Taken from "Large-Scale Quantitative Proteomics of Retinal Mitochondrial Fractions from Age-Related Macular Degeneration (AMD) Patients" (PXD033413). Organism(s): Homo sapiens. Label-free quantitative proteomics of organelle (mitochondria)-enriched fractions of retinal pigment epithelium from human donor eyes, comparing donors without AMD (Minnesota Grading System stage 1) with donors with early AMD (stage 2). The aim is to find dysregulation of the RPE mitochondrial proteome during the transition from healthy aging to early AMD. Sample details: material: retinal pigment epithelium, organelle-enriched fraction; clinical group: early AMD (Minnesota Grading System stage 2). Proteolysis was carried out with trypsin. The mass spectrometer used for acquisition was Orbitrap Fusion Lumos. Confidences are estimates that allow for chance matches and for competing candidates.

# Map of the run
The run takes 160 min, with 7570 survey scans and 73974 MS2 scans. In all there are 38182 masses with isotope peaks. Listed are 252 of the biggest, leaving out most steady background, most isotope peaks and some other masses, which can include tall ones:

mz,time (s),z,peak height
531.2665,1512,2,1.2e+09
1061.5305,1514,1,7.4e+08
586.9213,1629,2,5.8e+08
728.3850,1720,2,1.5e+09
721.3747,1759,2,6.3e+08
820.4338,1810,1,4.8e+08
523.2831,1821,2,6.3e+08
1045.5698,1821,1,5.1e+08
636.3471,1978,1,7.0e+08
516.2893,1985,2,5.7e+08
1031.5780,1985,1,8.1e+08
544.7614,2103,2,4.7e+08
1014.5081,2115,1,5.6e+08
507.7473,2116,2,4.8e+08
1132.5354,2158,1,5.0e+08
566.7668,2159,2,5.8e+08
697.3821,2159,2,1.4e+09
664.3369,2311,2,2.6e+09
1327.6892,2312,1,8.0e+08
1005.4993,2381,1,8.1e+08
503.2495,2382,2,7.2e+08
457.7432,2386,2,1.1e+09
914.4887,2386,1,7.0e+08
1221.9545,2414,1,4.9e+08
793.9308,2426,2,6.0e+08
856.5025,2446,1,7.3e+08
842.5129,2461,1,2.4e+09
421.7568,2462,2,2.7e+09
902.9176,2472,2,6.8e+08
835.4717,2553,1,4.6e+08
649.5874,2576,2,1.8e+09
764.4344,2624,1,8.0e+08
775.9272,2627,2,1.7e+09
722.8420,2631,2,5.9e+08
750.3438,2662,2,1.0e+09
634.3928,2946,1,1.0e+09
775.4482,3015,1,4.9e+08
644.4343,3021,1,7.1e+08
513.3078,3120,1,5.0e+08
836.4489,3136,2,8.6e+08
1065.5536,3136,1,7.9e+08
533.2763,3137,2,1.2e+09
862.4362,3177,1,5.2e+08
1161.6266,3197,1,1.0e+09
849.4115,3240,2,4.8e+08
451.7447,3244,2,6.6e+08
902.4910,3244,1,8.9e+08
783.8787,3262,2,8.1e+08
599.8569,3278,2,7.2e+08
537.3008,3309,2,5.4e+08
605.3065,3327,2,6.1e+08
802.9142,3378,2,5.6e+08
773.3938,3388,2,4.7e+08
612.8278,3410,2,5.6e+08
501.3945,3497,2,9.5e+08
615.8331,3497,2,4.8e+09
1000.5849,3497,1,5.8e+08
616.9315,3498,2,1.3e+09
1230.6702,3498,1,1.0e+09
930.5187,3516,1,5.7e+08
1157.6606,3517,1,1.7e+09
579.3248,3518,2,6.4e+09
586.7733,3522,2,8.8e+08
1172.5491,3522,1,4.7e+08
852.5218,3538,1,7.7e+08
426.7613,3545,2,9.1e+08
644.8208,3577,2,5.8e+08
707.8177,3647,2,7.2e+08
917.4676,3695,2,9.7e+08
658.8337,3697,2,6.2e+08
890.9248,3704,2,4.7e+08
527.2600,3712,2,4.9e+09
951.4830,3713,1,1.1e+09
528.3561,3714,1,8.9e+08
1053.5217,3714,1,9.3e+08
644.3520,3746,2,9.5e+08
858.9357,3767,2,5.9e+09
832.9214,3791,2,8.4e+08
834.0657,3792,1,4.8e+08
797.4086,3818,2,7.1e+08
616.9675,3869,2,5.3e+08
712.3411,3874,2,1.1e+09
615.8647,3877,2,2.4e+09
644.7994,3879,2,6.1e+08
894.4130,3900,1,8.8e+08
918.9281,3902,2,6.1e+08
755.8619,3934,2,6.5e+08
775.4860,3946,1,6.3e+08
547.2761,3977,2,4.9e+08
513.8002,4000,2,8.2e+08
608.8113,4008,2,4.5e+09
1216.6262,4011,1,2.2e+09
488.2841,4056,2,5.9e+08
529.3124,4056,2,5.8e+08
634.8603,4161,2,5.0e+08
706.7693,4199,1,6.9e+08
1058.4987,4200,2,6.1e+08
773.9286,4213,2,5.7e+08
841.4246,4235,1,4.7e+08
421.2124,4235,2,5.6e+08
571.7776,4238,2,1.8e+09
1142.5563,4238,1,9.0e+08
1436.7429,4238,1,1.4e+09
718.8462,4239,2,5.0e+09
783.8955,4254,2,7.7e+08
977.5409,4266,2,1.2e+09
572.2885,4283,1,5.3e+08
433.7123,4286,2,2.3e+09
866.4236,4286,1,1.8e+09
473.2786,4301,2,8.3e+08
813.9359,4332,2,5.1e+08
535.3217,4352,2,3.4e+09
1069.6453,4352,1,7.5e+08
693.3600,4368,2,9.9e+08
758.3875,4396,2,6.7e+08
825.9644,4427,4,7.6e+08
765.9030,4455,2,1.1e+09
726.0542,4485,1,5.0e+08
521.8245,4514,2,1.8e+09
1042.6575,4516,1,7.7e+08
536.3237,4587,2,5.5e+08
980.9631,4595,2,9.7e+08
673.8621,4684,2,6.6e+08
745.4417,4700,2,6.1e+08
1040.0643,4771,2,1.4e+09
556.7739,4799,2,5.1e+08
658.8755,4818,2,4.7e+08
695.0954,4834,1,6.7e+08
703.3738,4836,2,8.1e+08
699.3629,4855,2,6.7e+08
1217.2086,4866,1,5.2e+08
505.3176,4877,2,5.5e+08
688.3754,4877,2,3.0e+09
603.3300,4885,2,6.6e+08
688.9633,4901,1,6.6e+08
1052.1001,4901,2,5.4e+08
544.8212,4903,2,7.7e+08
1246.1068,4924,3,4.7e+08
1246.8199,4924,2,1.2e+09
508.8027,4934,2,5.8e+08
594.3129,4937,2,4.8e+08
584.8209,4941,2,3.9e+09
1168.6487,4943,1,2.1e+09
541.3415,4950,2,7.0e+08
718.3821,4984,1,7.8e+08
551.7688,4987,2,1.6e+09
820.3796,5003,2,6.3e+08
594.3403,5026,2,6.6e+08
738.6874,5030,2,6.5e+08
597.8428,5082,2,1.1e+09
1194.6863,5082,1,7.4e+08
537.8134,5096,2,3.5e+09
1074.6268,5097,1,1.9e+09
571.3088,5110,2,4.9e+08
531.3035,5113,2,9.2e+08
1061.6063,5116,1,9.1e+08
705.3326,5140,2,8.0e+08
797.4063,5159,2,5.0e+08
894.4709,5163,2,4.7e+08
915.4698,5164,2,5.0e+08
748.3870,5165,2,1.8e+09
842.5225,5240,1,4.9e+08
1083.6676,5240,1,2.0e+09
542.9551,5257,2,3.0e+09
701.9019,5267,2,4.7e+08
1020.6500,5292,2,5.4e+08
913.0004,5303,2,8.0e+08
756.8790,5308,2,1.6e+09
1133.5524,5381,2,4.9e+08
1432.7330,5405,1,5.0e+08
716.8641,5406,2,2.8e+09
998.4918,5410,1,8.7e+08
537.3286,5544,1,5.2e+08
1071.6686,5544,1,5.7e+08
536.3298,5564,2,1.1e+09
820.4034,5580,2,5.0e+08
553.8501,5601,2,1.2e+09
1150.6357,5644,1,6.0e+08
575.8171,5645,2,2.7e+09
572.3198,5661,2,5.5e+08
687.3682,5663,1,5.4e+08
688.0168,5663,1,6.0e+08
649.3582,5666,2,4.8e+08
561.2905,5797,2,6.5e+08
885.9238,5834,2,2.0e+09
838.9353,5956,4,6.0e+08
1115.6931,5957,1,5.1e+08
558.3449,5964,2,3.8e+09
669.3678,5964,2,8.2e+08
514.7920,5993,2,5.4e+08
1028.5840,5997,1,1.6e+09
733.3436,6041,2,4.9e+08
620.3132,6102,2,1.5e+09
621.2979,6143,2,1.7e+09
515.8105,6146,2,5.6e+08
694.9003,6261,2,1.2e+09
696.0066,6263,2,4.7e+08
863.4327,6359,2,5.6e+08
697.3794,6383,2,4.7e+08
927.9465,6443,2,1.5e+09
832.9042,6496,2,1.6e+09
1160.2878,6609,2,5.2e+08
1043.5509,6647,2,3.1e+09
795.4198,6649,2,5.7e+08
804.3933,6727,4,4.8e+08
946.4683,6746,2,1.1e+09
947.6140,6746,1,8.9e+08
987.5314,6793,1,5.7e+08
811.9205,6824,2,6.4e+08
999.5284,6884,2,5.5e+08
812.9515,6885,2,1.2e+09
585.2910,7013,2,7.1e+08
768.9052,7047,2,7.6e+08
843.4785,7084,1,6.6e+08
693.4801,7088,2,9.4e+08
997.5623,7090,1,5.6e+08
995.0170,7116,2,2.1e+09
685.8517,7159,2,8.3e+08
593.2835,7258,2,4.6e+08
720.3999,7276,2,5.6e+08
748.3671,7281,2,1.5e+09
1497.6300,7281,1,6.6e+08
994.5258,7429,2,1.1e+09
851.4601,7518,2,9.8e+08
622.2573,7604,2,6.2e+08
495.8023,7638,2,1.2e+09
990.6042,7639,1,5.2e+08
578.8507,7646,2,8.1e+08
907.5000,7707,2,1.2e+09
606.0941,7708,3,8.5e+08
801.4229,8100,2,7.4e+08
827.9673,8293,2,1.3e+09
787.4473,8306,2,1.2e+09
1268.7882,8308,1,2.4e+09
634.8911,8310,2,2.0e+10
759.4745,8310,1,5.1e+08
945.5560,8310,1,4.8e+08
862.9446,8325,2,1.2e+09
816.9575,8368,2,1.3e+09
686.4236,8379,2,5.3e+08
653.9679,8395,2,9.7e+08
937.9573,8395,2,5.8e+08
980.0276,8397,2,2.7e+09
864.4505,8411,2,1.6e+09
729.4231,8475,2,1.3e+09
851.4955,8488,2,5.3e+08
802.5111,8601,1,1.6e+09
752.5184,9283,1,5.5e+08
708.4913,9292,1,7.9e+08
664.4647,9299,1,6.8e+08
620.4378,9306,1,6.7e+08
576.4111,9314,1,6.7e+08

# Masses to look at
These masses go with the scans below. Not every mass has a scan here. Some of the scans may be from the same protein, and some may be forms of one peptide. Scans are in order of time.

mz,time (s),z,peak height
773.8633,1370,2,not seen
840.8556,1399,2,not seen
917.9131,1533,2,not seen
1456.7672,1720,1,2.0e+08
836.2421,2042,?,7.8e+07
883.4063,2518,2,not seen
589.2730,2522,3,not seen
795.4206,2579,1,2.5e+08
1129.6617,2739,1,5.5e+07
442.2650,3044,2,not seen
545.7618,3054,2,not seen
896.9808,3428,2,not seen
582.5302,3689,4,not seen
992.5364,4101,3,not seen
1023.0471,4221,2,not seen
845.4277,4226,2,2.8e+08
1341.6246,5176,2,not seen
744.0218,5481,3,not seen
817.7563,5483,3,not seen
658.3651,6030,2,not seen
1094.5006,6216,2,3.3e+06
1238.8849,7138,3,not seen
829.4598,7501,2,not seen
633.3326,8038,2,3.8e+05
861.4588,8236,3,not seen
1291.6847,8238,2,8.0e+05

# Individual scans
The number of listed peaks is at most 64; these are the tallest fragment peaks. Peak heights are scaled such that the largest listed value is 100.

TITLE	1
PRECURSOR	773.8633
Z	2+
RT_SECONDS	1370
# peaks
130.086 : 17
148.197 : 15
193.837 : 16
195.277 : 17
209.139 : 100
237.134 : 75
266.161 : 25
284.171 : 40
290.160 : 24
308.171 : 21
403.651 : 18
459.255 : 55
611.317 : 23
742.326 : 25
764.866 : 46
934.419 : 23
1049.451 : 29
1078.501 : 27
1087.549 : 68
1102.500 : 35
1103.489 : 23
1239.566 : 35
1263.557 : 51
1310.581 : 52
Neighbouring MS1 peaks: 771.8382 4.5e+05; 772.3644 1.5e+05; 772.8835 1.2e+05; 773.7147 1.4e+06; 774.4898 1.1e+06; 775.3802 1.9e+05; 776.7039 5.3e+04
Assigned peaks: y2+ = 284.17; y10+ = 1102.50; y11+ = 1239.57; b2+ = 237.13; b3+ = 308.17; b12+ = 1263.56; y1-NH3+ = 130.09; y2-H2O+ = 266.16; b3-H2O+ = 290.16; a2+ = 209.14; precursor-H2O++ = 764.87
Interpretation: HVAHSSSLDDVDHK, probability 90%
Source protein: Stromal interaction molecule 1 (STIM1, Q13586)

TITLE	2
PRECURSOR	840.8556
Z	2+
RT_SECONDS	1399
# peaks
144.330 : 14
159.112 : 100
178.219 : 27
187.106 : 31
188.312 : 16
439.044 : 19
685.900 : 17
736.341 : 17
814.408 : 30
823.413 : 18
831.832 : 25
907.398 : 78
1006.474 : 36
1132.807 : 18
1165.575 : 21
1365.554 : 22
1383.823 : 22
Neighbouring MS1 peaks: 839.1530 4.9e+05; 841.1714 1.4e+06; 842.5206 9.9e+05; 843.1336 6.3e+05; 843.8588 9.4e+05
Assigned peaks: y8+ = 907.40; y9+ = 1006.47; y12+ = 1365.55; b2+ = 187.11; a2+ = 159.11
Interpretation: SVEDDEVGDEEDKSK, probability 90%
Source protein: Bridge-like lipid transfer protein family member 2 (BLTP2, Q14667)

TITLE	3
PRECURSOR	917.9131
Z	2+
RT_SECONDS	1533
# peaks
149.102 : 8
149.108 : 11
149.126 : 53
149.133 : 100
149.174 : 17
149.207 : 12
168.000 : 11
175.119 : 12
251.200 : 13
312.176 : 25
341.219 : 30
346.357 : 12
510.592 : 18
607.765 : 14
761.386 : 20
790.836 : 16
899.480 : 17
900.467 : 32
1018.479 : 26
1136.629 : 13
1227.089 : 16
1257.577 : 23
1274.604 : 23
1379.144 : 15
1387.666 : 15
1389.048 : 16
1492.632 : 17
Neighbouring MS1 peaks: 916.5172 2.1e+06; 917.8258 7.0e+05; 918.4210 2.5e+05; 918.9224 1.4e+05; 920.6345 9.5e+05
Assigned peaks: y1+ = 175.12; y6+ = 761.39; y8+ = 1018.48; y10+ = 1274.60; y10-NH3+ = 1257.58
Interpretation: SDLNMQQQEEEEKAR, probability 90%
Source protein: Bridge-like lipid transfer protein family member 2 (BLTP2, Q14667)

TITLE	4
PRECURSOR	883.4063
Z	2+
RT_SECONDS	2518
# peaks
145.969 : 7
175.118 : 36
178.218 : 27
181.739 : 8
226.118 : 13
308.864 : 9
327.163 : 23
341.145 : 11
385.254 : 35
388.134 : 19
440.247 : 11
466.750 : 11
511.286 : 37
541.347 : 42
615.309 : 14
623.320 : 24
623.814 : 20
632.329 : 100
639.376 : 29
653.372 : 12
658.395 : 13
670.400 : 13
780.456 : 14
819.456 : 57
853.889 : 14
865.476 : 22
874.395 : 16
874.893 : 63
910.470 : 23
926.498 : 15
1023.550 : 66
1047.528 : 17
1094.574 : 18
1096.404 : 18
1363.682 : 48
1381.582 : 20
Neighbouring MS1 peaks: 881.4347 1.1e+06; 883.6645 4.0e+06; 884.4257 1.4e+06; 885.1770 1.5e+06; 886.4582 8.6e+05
Assigned peaks: none
Interpretation: not identified

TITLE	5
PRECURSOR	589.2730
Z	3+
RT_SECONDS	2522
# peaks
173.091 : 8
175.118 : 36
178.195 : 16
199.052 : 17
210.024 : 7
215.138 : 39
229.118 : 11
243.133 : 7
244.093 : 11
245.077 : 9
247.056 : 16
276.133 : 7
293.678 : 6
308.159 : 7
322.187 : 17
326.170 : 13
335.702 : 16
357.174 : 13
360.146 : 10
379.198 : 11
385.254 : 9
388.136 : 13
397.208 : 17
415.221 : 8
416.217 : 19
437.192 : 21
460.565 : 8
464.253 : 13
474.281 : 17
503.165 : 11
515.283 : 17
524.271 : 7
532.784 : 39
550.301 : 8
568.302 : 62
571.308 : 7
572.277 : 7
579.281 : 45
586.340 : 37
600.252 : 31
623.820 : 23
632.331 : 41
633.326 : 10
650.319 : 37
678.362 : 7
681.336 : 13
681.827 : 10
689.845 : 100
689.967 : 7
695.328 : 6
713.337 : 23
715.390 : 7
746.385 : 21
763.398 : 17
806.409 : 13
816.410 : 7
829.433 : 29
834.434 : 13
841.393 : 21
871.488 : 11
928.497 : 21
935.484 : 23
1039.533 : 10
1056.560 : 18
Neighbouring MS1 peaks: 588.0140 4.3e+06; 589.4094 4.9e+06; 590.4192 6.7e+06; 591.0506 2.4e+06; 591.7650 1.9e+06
Assigned peaks: y1+ = 175.12; y3+ = 385.25; y5++ = 335.70; y7++ = 464.25; y8++ = 532.78; y9++ = 568.30; y10++ = 632.33; y11++ = 689.85; y12++ = 746.39; b3+ = 388.14; b4+ = 503.17; y8-NH3++ = 524.27; y10-NH3++ = 623.82; y11-NH3++ = 681.34; a2+ = 247.06; int IDQ = 357.17
Interpretation: C(pyrocam)MIDQAHQEERPIR, probability 75%
Source protein: Eukaryotic translation initiation factor 3 subunit K (EIF3K, Q9UBQ5), if the peptide is right

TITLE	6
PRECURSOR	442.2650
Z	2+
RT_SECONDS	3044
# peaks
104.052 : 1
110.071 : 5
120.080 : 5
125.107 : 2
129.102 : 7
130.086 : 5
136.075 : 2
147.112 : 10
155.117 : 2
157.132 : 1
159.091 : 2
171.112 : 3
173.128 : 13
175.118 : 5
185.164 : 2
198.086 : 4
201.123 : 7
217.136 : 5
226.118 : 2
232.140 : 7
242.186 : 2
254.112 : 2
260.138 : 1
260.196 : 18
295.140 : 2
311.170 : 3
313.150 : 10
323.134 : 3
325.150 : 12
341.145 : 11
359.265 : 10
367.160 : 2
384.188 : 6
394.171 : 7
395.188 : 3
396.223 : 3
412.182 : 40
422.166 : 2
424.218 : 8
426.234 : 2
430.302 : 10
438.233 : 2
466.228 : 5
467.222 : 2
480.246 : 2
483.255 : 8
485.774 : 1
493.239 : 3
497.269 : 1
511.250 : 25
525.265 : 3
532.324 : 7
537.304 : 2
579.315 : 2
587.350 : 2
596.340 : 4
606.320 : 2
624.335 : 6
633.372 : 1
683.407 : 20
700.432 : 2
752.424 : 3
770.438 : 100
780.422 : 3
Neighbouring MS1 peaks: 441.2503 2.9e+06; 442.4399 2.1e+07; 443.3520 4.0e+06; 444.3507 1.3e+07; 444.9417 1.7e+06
Assigned peaks: y1+ = 147.11; y2+ = 260.20; y3+ = 359.27; y4+ = 430.30; y7+ = 683.41; y8+ = 770.44; b2+ = 201.12; b6+ = 525.27; b7+ = 624.34; y1-H2O+ = 129.10; y1-NH3+ = 130.09; y2-H2O+ = 242.19; y8-H2O+ = 752.42; b7-H2O+ = 606.32; a2+ = 173.13; a6+ = 497.27; a7+ = 596.34; int VA = 171.11; int D(-h2o)GV = 254.11; int D(-h2o)GVA = 325.15; int SD(-h2o)GV = 341.15
Interpretation: LSD(-h2o)GVAVLK, probability 85%
Source protein: 60 kDa heat shock protein, mitochondrial (HSPD1, P10809)

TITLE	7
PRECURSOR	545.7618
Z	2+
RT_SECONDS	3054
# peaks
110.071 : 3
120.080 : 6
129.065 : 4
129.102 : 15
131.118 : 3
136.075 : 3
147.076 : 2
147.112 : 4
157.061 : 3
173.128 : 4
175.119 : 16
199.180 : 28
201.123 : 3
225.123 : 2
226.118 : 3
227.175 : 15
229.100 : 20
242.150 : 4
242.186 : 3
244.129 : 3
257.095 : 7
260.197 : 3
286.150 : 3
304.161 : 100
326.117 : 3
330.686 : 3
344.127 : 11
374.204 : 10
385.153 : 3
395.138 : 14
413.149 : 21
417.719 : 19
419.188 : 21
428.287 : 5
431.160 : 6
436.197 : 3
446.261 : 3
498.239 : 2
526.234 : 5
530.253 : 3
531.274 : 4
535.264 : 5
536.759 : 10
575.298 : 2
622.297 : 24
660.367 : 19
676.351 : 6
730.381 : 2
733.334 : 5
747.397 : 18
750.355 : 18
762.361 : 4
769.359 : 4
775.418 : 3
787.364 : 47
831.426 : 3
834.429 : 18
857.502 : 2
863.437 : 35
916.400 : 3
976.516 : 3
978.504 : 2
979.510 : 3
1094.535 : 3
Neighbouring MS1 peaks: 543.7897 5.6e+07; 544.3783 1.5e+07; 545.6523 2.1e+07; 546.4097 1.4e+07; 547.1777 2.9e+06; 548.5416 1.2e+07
Assigned peaks: y1+ = 175.12; y2+ = 304.16; y3+ = 419.19; y5+ = 660.37; y5++ = 330.69; y6+ = 747.40; y6++ = 374.20; y7+ = 834.43; y7++ = 417.72; b2+ = 257.10; b3+ = 344.13; b4+ = 431.16; b7+ = 787.36; b8+ = 916.40; y2-H2O+ = 286.15; y4-NH3+ = 530.25; b3-H2O+ = 326.12; b4-H2O+ = 413.15; b5-H2O+ = 526.23; b7-H2O+ = 769.36; a2+ = 229.10; precursor-H2O++ = 536.76; int LS-CO = 173.13; int LS = 201.12; int LK = 242.19; int KD = 244.13
Interpretation: C(pyrocam)LSSLKDER, probability 75%
Source protein: 6-phosphogluconate dehydrogenase, decarboxylating (PGD, P52209), if the peptide is right

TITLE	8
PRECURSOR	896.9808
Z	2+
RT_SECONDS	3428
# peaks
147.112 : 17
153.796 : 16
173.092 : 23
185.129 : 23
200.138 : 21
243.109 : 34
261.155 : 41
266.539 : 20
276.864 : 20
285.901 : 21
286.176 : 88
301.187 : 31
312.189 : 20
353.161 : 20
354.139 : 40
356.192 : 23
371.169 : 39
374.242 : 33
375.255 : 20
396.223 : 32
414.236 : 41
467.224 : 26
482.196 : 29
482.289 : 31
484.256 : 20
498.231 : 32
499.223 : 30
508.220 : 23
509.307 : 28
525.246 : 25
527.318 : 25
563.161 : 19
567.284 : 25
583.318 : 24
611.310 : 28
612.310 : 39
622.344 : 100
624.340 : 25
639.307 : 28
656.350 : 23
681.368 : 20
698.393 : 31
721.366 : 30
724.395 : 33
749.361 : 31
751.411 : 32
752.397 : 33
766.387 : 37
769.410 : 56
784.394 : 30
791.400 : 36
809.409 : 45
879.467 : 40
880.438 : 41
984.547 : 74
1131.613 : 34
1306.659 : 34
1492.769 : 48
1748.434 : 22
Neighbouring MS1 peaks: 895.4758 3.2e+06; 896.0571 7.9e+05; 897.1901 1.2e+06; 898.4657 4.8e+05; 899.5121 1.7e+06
Assigned peaks: y1+ = 147.11; y2+ = 261.16; y3+ = 374.24; y10+ = 984.55; y11+ = 1131.61; y14+ = 1492.77; b2+ = 200.14; b3+ = 301.19; b7+ = 809.41; b13+ = 1306.66; y10-NH3++ = 484.26; b7-H2O+ = 791.40; int PGGTGQ = 498.23
Interpretation: KATPYTFPGGTGQIINK, probability 99%
Source protein: Polypeptide N-acetylgalactosaminyltransferase 1 (GALNT1, Q10472)

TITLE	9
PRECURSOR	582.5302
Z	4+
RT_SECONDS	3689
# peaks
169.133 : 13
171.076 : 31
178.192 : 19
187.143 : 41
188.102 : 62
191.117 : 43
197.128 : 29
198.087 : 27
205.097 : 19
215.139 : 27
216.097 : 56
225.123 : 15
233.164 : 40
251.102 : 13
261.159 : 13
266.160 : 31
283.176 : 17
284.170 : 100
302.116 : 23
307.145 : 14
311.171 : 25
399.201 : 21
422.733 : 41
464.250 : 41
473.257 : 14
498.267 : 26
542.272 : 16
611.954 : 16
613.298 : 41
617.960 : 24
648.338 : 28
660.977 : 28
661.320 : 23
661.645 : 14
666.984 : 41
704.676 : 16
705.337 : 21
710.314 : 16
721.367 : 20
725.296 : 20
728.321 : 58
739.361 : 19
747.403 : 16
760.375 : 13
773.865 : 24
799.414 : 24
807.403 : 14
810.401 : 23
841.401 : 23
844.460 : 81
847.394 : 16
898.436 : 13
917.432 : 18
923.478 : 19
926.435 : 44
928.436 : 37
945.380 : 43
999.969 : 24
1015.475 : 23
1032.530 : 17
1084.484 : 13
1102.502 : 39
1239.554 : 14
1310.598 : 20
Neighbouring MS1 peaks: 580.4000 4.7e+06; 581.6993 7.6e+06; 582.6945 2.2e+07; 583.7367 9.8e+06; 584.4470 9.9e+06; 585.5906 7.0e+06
Against scan 1, the neutral mass is about 780.38 Da heavier. Shared peaks include that scan's y2+, y10+ and y11+.
Assigned peaks: y2+ = 284.17; y3+ = 399.20; y4+ = 498.27; y5+ = 613.30; y6+ = 728.32; y7+ = 841.40; y8+ = 928.44; y9+ = 1015.48; y10+ = 1102.50; y11+ = 1239.55; y12+ = 1310.60; y13++ = 705.34; y14++ = 773.87; y15++ = 847.39; y17++ = 926.44; y17+++ = 617.96; y18++ = 999.97; y18+++ = 666.98; y19+++ = 704.68; b2+ = 216.10; y2-H2O+ = 266.16; y6-H2O+ = 710.31; y10-H2O+ = 1084.48; y17-H2O++ = 917.43; b2-H2O+ = 198.09; b3-H2O+ = 311.17; a2+ = 188.10; int TL-CO = 187.14; int TL-H2O = 197.13; int FG = 205.10; int TL = 215.14; int LF-CO = 233.16; int LF = 261.16
Interpretation: NTLFGTFHVAHSSSLDDVDHK, probability 99%
Source protein: Stromal interaction molecule 1 (STIM1, Q13586)

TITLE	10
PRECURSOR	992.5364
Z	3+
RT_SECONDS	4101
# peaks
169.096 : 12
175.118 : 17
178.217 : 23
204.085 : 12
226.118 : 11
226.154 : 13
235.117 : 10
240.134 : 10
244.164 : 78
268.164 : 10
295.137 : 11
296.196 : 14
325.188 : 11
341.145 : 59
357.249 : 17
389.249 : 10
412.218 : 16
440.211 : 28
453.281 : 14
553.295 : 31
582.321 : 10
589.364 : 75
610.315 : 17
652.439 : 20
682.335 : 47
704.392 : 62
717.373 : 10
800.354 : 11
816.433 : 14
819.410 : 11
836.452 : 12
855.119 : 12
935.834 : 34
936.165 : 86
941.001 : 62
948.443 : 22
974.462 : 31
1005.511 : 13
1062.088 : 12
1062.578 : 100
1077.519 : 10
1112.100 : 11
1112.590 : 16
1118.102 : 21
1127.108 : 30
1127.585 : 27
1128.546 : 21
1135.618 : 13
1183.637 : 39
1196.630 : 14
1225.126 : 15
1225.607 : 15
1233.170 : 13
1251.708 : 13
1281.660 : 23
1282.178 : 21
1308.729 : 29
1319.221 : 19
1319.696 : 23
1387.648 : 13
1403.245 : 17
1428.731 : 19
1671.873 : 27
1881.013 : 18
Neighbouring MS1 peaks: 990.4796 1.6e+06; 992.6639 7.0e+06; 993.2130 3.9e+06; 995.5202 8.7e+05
Assigned peaks: y2+ = 244.16; y3+ = 357.25; y6+ = 652.44; y12+ = 1251.71; y13+ = 1308.73; y16+ = 1671.87; y16++ = 836.45; y20++ = 1062.58; y21++ = 1127.11; y22++ = 1183.64; y23++ = 1233.17; y25++ = 1319.22; y27++ = 1403.25; y27+++ = 935.83; b3+ = 268.16; b7+ = 610.32; y2-H2O+ = 226.15; y21-H2O++ = 1118.10; y24-NH3++ = 1282.18; a7+ = 582.32; int PAG = 226.12; int PVV = 296.20; int PVQ = 325.19; int PAGD = 341.15; int PAGDV = 440.21; int PVQK = 453.28; int PAGDVL = 553.30; y27+++ M+1 = 936.17
Interpretation: GLPAGDVLEPVQKPHEGPGEMGKPVVIPK, probability 90%
Source protein: Polypeptide N-acetylgalactosaminyltransferase 1 (GALNT1, Q10472)

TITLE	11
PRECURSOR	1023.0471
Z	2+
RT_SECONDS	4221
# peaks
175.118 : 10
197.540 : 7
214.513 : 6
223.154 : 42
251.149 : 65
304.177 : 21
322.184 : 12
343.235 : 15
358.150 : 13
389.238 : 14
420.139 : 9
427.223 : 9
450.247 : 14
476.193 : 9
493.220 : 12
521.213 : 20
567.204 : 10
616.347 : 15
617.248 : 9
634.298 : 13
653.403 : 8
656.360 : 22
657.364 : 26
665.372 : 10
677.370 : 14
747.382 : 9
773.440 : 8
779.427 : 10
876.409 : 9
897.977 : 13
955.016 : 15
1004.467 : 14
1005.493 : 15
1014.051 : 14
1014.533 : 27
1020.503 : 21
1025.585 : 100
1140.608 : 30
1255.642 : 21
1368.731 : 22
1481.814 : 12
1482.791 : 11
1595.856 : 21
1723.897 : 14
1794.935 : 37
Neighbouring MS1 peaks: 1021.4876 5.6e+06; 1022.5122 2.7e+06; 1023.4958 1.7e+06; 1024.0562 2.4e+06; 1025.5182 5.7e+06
Assigned peaks: y5+ = 616.35; y9+ = 1025.59; y10+ = 1140.61; y11+ = 1255.64; y12+ = 1368.73; y13+ = 1481.81; y14+ = 1595.86; y15+ = 1723.90; y16+ = 1794.94; y16++ = 897.98; b2+ = 251.15; b3+ = 322.18; b4+ = 450.25; b6+ = 677.37; b9+ = 1020.50; b3-H2O+ = 304.18; b7-NH3+ = 773.44; a2+ = 223.15; precursor-H2O++ = 1014.05; precursor-NH3++ = 1014.53
Interpretation: HLAQNLIDDGPVRPSVWK, probability 99%
Source protein: Transient receptor potential cation channel subfamily M member 7 (TRPM7, Q96QT4)

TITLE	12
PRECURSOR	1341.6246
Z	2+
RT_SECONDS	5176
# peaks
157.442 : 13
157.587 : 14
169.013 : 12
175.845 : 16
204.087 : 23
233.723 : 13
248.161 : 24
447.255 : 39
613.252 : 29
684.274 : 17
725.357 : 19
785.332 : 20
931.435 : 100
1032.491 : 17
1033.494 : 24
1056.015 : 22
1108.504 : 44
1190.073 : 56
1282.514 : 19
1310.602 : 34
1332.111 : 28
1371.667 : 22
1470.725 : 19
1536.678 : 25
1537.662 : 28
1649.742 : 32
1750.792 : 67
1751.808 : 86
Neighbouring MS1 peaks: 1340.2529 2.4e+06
Assigned peaks: y14+ = 1649.74; y15+ = 1750.79; b8+ = 931.44; b9+ = 1032.49; y21-H2O++ = 1190.07; precursor-H2O++ = 1332.11; b9+ M+1 = 1033.49; y15+ M+1 = 1751.81
Interpretation: HFSQTSRSTTPANLDSESEHFFR at M+1, probability 25%
Source protein: Serine-protein kinase ATM (ATM, Q13315), if the peptide is right

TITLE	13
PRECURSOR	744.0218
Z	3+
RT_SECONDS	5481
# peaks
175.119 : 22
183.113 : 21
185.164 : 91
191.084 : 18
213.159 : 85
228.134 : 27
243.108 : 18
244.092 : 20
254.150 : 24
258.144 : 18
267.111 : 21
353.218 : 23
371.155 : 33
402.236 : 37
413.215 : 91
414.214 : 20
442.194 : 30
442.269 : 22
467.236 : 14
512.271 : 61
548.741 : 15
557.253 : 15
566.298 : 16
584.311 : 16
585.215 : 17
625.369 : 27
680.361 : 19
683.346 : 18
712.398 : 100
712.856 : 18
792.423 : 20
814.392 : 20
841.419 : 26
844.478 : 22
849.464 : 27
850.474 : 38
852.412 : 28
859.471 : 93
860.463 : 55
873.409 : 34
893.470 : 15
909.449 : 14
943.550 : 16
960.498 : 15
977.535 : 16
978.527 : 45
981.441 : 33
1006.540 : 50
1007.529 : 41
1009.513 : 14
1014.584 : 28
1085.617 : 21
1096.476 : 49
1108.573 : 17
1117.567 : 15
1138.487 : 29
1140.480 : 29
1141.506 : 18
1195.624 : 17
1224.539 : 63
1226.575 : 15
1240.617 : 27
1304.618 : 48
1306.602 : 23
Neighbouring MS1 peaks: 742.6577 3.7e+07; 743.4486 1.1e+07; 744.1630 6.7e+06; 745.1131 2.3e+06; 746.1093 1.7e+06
Assigned peaks: y3+ = 413.22; y5+ = 625.37; y6+ = 712.40; y7+ = 859.47; y8+ = 1006.54; b2+ = 228.13; b4+ = 512.27; b7+ = 852.41; b8+ = 981.44; b9+ = 1096.48; b9++ = 548.74; b10+ = 1224.54; y2-H2O+ = 258.14; y9-NH3+ = 1117.57; int PDQED = 585.22
Interpretation: LNFHPDQEDQFFSLVHEK, probability 99%
Source protein: FAST kinase domain-containing protein 4 (TBRG4, Q969Z0)

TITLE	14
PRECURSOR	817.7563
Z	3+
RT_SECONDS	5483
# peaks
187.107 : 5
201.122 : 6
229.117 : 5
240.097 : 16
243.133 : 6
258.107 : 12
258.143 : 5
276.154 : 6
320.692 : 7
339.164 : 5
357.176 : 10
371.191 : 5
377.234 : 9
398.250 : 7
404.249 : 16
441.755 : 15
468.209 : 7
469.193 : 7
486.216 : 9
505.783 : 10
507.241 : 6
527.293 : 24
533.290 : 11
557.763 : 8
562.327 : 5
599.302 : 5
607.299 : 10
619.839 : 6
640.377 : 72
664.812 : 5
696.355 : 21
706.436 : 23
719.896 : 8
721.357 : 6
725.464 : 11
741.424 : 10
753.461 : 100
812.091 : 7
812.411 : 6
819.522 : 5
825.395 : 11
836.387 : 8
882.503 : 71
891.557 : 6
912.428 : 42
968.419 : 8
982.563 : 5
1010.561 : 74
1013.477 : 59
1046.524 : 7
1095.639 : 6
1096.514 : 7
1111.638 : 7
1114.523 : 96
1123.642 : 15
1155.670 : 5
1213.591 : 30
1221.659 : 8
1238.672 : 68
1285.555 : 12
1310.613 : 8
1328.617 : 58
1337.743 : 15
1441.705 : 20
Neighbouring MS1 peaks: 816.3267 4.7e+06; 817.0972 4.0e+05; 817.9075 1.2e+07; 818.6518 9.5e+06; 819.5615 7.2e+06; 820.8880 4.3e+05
Assigned peaks: y2+ = 276.15; y3+ = 404.25; y4+ = 533.29; y5+ = 696.36; y6+ = 825.40; y7+ = 912.43; y8+ = 1013.48; y8++ = 507.24; y9+ = 1114.52; y9++ = 557.76; y10+ = 1213.59; y10++ = 607.30; y11+ = 1328.62; y11++ = 664.81; y12+ = 1441.71; y12++ = 721.36; b3+ = 398.25; b4+ = 527.29; b5+ = 640.38; b5++ = 320.69; b6+ = 753.46; b6++ = 377.23; b7+ = 882.50; b7++ = 441.76; b8+ = 1010.56; b8++ = 505.78; b9+ = 1123.64; b9++ = 562.33; b10+ = 1238.67; b10++ = 619.84; b11+ = 1337.74; b12++ = 719.90; y2-H2O+ = 258.14; y9-H2O+ = 1096.51; y11-H2O+ = 1310.61; a6+ = 725.46; a8+ = 982.56; int VT = 201.12; int LD = 229.12; int QE-H2O = 240.10; int EI = 243.13; int QE = 258.11; int QLD = 357.18; int IQE = 371.19; int EQLD = 486.22
Interpretation: RIQEIIEQLDVTTSEYEKEK, probability 99%
Source protein: 60 kDa heat shock protein, mitochondrial (HSPD1, P10809)

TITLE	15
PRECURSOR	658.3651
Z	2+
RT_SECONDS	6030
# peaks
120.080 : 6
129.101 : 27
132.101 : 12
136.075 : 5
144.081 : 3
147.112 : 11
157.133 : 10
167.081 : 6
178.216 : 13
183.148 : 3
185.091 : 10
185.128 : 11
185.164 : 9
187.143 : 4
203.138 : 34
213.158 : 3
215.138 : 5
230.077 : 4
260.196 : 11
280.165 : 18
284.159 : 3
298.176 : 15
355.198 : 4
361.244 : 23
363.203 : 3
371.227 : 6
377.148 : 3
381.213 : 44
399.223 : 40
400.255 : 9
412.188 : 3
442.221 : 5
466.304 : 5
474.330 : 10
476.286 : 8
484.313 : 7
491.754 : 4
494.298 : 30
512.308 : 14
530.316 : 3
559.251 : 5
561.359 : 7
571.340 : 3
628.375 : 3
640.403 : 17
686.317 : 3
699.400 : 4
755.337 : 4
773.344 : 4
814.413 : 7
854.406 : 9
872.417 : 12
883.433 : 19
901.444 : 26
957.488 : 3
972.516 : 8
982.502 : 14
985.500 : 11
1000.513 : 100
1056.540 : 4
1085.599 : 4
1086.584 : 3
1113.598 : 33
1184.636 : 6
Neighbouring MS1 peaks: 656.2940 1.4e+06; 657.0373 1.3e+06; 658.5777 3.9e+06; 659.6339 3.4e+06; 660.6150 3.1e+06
Assigned peaks: y1+ = 132.10; y2+ = 203.14; b8+ = 814.41; b9+ = 901.44; b10+ = 1000.51; b11+ = 1113.60; b12+ = 1184.64; y2-H2O+ = 185.13; y5-H2O+ = 484.31; b9-H2O+ = 883.43; b9-H2O++ = 442.22; b10-H2O+ = 982.50; b10-H2O++ = 491.75; a10+ = 972.52; a11+ = 1085.60; int ASVI = 371.23; imm. F = 120.08
Interpretation: KPPTFGDASVIAL, probability 85%
Source protein: ATP synthase F(1) complex subunit gamma, mitochondrial (ATP5F1C, P36542)

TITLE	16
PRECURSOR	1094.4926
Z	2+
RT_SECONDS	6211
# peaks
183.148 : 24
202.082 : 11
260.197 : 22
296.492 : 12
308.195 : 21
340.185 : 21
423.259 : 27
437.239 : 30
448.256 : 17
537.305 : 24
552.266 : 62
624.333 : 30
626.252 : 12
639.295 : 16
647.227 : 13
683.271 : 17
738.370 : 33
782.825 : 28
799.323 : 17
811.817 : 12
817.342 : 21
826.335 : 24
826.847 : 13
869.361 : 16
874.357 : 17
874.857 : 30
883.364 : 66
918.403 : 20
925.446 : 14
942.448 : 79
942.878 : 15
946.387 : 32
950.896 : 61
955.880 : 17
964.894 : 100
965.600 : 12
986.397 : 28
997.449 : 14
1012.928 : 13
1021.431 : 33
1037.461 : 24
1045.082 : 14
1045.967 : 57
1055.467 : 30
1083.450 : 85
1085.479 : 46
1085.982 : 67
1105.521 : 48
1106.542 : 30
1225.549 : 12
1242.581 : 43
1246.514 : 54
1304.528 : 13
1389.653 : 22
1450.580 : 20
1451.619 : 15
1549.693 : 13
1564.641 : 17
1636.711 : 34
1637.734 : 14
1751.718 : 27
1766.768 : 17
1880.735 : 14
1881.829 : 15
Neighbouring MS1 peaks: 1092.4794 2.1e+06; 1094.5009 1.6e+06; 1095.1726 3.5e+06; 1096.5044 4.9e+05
Assigned peaks: none
Interpretation: unassigned

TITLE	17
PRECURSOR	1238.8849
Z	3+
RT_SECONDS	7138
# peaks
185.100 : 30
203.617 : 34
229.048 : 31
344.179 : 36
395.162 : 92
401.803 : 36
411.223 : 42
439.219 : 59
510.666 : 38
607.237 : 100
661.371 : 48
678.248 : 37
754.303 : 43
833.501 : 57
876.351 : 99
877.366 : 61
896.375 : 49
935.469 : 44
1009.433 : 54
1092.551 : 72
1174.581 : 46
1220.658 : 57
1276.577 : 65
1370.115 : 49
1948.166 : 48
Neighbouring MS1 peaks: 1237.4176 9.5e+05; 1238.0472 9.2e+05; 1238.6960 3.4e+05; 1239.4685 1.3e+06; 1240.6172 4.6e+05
Assigned peaks: none
Interpretation: unknown

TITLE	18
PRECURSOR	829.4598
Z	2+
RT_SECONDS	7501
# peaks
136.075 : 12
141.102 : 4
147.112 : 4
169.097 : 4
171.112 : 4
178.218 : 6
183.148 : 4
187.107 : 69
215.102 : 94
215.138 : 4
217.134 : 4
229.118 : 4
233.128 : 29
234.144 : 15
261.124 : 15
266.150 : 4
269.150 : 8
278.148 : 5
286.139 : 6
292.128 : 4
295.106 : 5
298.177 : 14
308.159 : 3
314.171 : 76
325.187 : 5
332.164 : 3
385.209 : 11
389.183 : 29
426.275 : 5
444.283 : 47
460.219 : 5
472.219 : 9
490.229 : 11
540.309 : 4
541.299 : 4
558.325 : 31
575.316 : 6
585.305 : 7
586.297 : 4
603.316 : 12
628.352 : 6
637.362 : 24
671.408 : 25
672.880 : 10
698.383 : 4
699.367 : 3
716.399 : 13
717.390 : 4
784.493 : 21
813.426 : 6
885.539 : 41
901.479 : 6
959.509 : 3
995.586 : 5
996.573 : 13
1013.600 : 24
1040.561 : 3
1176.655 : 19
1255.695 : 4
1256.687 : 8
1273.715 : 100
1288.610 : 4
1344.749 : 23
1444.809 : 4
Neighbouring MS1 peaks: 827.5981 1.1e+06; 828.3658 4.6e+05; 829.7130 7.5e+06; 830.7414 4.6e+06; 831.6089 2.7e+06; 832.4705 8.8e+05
Assigned peaks: y1+ = 147.11; y2+ = 234.14; y4+ = 444.28; y5+ = 558.33; y6+ = 671.41; y7+ = 784.49; y8+ = 885.54; y9+ = 1013.60; y10+ = 1176.66; y11+ = 1273.72; y11++ = 637.36; y12+ = 1344.75; y12++ = 672.88; b2+ = 215.10; b3+ = 314.17; b4+ = 385.21; y4-H2O+ = 426.28; y5-H2O+ = 540.31; y5-NH3+ = 541.30; y9-H2O+ = 995.59; y9-NH3+ = 996.57; y11-H2O+ = 1255.70; y11-NH3+ = 1256.69; y11-H2O++ = 628.35; a2+ = 187.11; int AP-CO = 141.10; int AP = 169.10; int VA = 171.11; int TL = 215.14; int PY-CO = 233.13; int PY = 261.12; int YQ = 292.13; int PLS = 298.18; int LNP = 325.19; int PYQ = 389.18; int APYQ = 460.22; int PYQT = 490.23; int PYQTL = 603.32; int PYQTLL = 716.40; imm. Y = 136.08
Interpretation: DVVAPYQTLLNPLSK, probability 99%
Source protein: Transient receptor potential cation channel subfamily M member 7 (TRPM7, Q96QT4)

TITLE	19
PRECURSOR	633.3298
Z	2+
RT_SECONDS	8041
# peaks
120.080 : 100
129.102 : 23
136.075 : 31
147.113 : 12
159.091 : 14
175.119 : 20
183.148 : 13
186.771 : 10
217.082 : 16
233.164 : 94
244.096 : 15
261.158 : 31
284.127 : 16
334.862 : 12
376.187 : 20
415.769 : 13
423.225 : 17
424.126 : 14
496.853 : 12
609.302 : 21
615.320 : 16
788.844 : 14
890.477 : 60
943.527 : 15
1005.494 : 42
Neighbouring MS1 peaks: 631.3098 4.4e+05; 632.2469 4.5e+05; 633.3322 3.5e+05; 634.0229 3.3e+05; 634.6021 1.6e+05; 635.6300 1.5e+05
Assigned peaks: y1+ = 147.11; y3+ = 423.23; y4+ = 609.30; y7+ = 890.48; y8+ = 1005.49; b2+ = 261.16; b3+ = 376.19; y1-H2O+ = 129.10; a2+ = 233.16; int DPA = 284.13; imm. F = 120.08; imm. W = 159.09
Interpretation: FLDPAIWFEK, probability 99%
Source protein: Serine-protein kinase ATM (ATM, Q13315)

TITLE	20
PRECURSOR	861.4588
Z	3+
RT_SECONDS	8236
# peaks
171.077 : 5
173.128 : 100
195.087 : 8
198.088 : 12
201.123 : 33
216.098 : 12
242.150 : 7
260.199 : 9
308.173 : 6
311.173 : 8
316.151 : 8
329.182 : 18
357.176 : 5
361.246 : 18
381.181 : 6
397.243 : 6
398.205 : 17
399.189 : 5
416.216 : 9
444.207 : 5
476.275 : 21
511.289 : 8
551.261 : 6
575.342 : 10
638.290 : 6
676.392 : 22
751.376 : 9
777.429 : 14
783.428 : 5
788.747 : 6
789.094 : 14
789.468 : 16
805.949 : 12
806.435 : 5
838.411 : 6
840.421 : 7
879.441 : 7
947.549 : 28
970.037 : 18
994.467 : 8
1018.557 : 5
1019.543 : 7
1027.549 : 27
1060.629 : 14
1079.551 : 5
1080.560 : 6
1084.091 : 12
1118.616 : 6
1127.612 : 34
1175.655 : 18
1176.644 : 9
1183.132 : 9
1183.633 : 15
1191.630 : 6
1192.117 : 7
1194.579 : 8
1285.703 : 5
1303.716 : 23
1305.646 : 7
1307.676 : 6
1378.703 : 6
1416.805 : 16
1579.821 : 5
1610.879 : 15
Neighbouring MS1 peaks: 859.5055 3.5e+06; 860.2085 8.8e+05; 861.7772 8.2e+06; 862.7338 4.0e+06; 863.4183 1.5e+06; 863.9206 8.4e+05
Assigned peaks: y2+ = 260.20; y3+ = 361.25; y4+ = 476.28; y5+ = 575.34; y6+ = 676.39; y7+ = 789.47; y9+ = 947.55; y10+ = 1060.63; y11+ = 1175.66; y12+ = 1303.72; y13+ = 1416.81; y14++ = 777.43; y15+ = 1610.88; y15++ = 805.95; y18++ = 970.04; y19++ = 1027.55; y20++ = 1084.09; y21++ = 1127.61; y22++ = 1191.63; b2+ = 201.12; b3+ = 329.18; b4+ = 416.22; y12-H2O+ = 1285.70; y21-H2O++ = 1118.62; y22-NH3++ = 1183.13; b3-H2O+ = 311.17; b4-H2O+ = 398.21; b4-NH3+ = 399.19; b5-H2O+ = 511.29; a2+ = 173.13; int GH = 195.09; int QS-H2O = 198.09; int QS = 216.10; int LQ = 242.15; int IGH = 308.17; int SLD = 316.15; int LQD = 357.18; y22-NH3++ M+1 = 1183.63
Interpretation: SLQSLDSQIGHLQDLSALTVDTLK, probability 99%
Source protein: Transient receptor potential cation channel subfamily M member 7 (TRPM7, Q96QT4)

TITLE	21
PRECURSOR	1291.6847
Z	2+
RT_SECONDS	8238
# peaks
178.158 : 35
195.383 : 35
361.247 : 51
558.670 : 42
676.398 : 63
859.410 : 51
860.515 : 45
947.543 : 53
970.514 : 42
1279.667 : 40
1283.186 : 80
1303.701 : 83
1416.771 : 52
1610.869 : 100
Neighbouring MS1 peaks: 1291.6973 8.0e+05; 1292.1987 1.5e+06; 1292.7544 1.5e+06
The same neutral mass as scan 20, at another charge and at about the same time. The peaks in common include that scan's y3+, y6+, y9+, y12+ and y15+.
Assigned peaks: y3+ = 361.25; y6+ = 676.40; y8+ = 860.52; y9+ = 947.54; y12+ = 1303.70; y13+ = 1416.77; y15+ = 1610.87; b8+ = 859.41; b12+ = 1279.67; precursor-NH3++ = 1283.19
Interpretation: SLQSLDSQIGHLQDLSALTVDTLK, probability 90%
Source protein: Transient receptor potential cation channel subfamily M member 7 (TRPM7, Q96QT4)

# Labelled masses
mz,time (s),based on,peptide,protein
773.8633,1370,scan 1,HVAHSSSLDDVDHK,STIM1
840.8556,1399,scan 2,SVEDDEVGDEEDKSK,BLTP2
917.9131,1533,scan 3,SDLNMQQQEEEEKAR,BLTP2
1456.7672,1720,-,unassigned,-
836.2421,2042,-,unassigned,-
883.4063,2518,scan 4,unassigned,-
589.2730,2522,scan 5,C(pyrocam)MIDQAHQEERPIR (uncertain),"EIF3K, if the peptide is right"
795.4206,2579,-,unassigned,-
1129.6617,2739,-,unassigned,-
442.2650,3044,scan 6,LSD(-h2o)GVAVLK,HSPD1
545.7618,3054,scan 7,C(pyrocam)LSSLKDER (uncertain),"PGD, if the peptide is right"
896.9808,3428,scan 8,KATPYTFPGGTGQIINK,GALNT1
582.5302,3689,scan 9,NTLFGTFHVAHSSSLDDVDHK,STIM1
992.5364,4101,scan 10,GLPAGDVLEPVQKPHEGPGEMGKPVVIPK,GALNT1
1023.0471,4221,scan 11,HLAQNLIDDGPVRPSVWK,TRPM7
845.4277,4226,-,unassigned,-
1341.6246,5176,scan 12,HFSQTSRSTTPANLDSESEHFFR at M+1 (only a guess),"ATM, if the peptide is right"
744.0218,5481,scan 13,LNFHPDQEDQFFSLVHEK,TBRG4
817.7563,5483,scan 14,RIQEIIEQLDVTTSEYEKEK,HSPD1
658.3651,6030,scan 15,KPPTFGDASVIAL,ATP5F1C
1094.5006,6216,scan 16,unassigned,-
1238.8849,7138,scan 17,unassigned,-
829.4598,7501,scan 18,DVVAPYQTLLNPLSK,TRPM7
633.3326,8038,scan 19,FLDPAIWFEK,ATM
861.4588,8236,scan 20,SLQSLDSQIGHLQDLSALTVDTLK,TRPM7
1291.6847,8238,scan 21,SLQSLDSQIGHLQDLSALTVDTLK,TRPM7

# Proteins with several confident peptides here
- Scans 1 and 9: 2 peptides of Stromal interaction molecule 1 (STIM1, Q13586). These scans cover residues 388-408 of its 685 residues.
- Scans 2 and 3: 2 peptides of Bridge-like lipid transfer protein family member 2 (BLTP2, Q14667). These scans cover residues 2034-2048 and 2199-2213 of its 2235 residues.
- Scans 6 and 14: 2 peptides of 60 kDa heat shock protein, mitochondrial (HSPD1, P10809). These scans cover residues 370-389 and 397-405 of its 573 residues.
- Scans 8 and 10: 2 peptides of Polypeptide N-acetylgalactosaminyltransferase 1 (GALNT1, Q10472). These scans cover residues 41-69 and 348-364 of its 559 residues.
- Scans 11, 18, 20 and 21: 3 peptides of Transient receptor potential cation channel subfamily M member 7 (TRPM7, Q96QT4). These scans cover residues 220-234, 1224-1247 and 1273-1290 of its 1865 residues.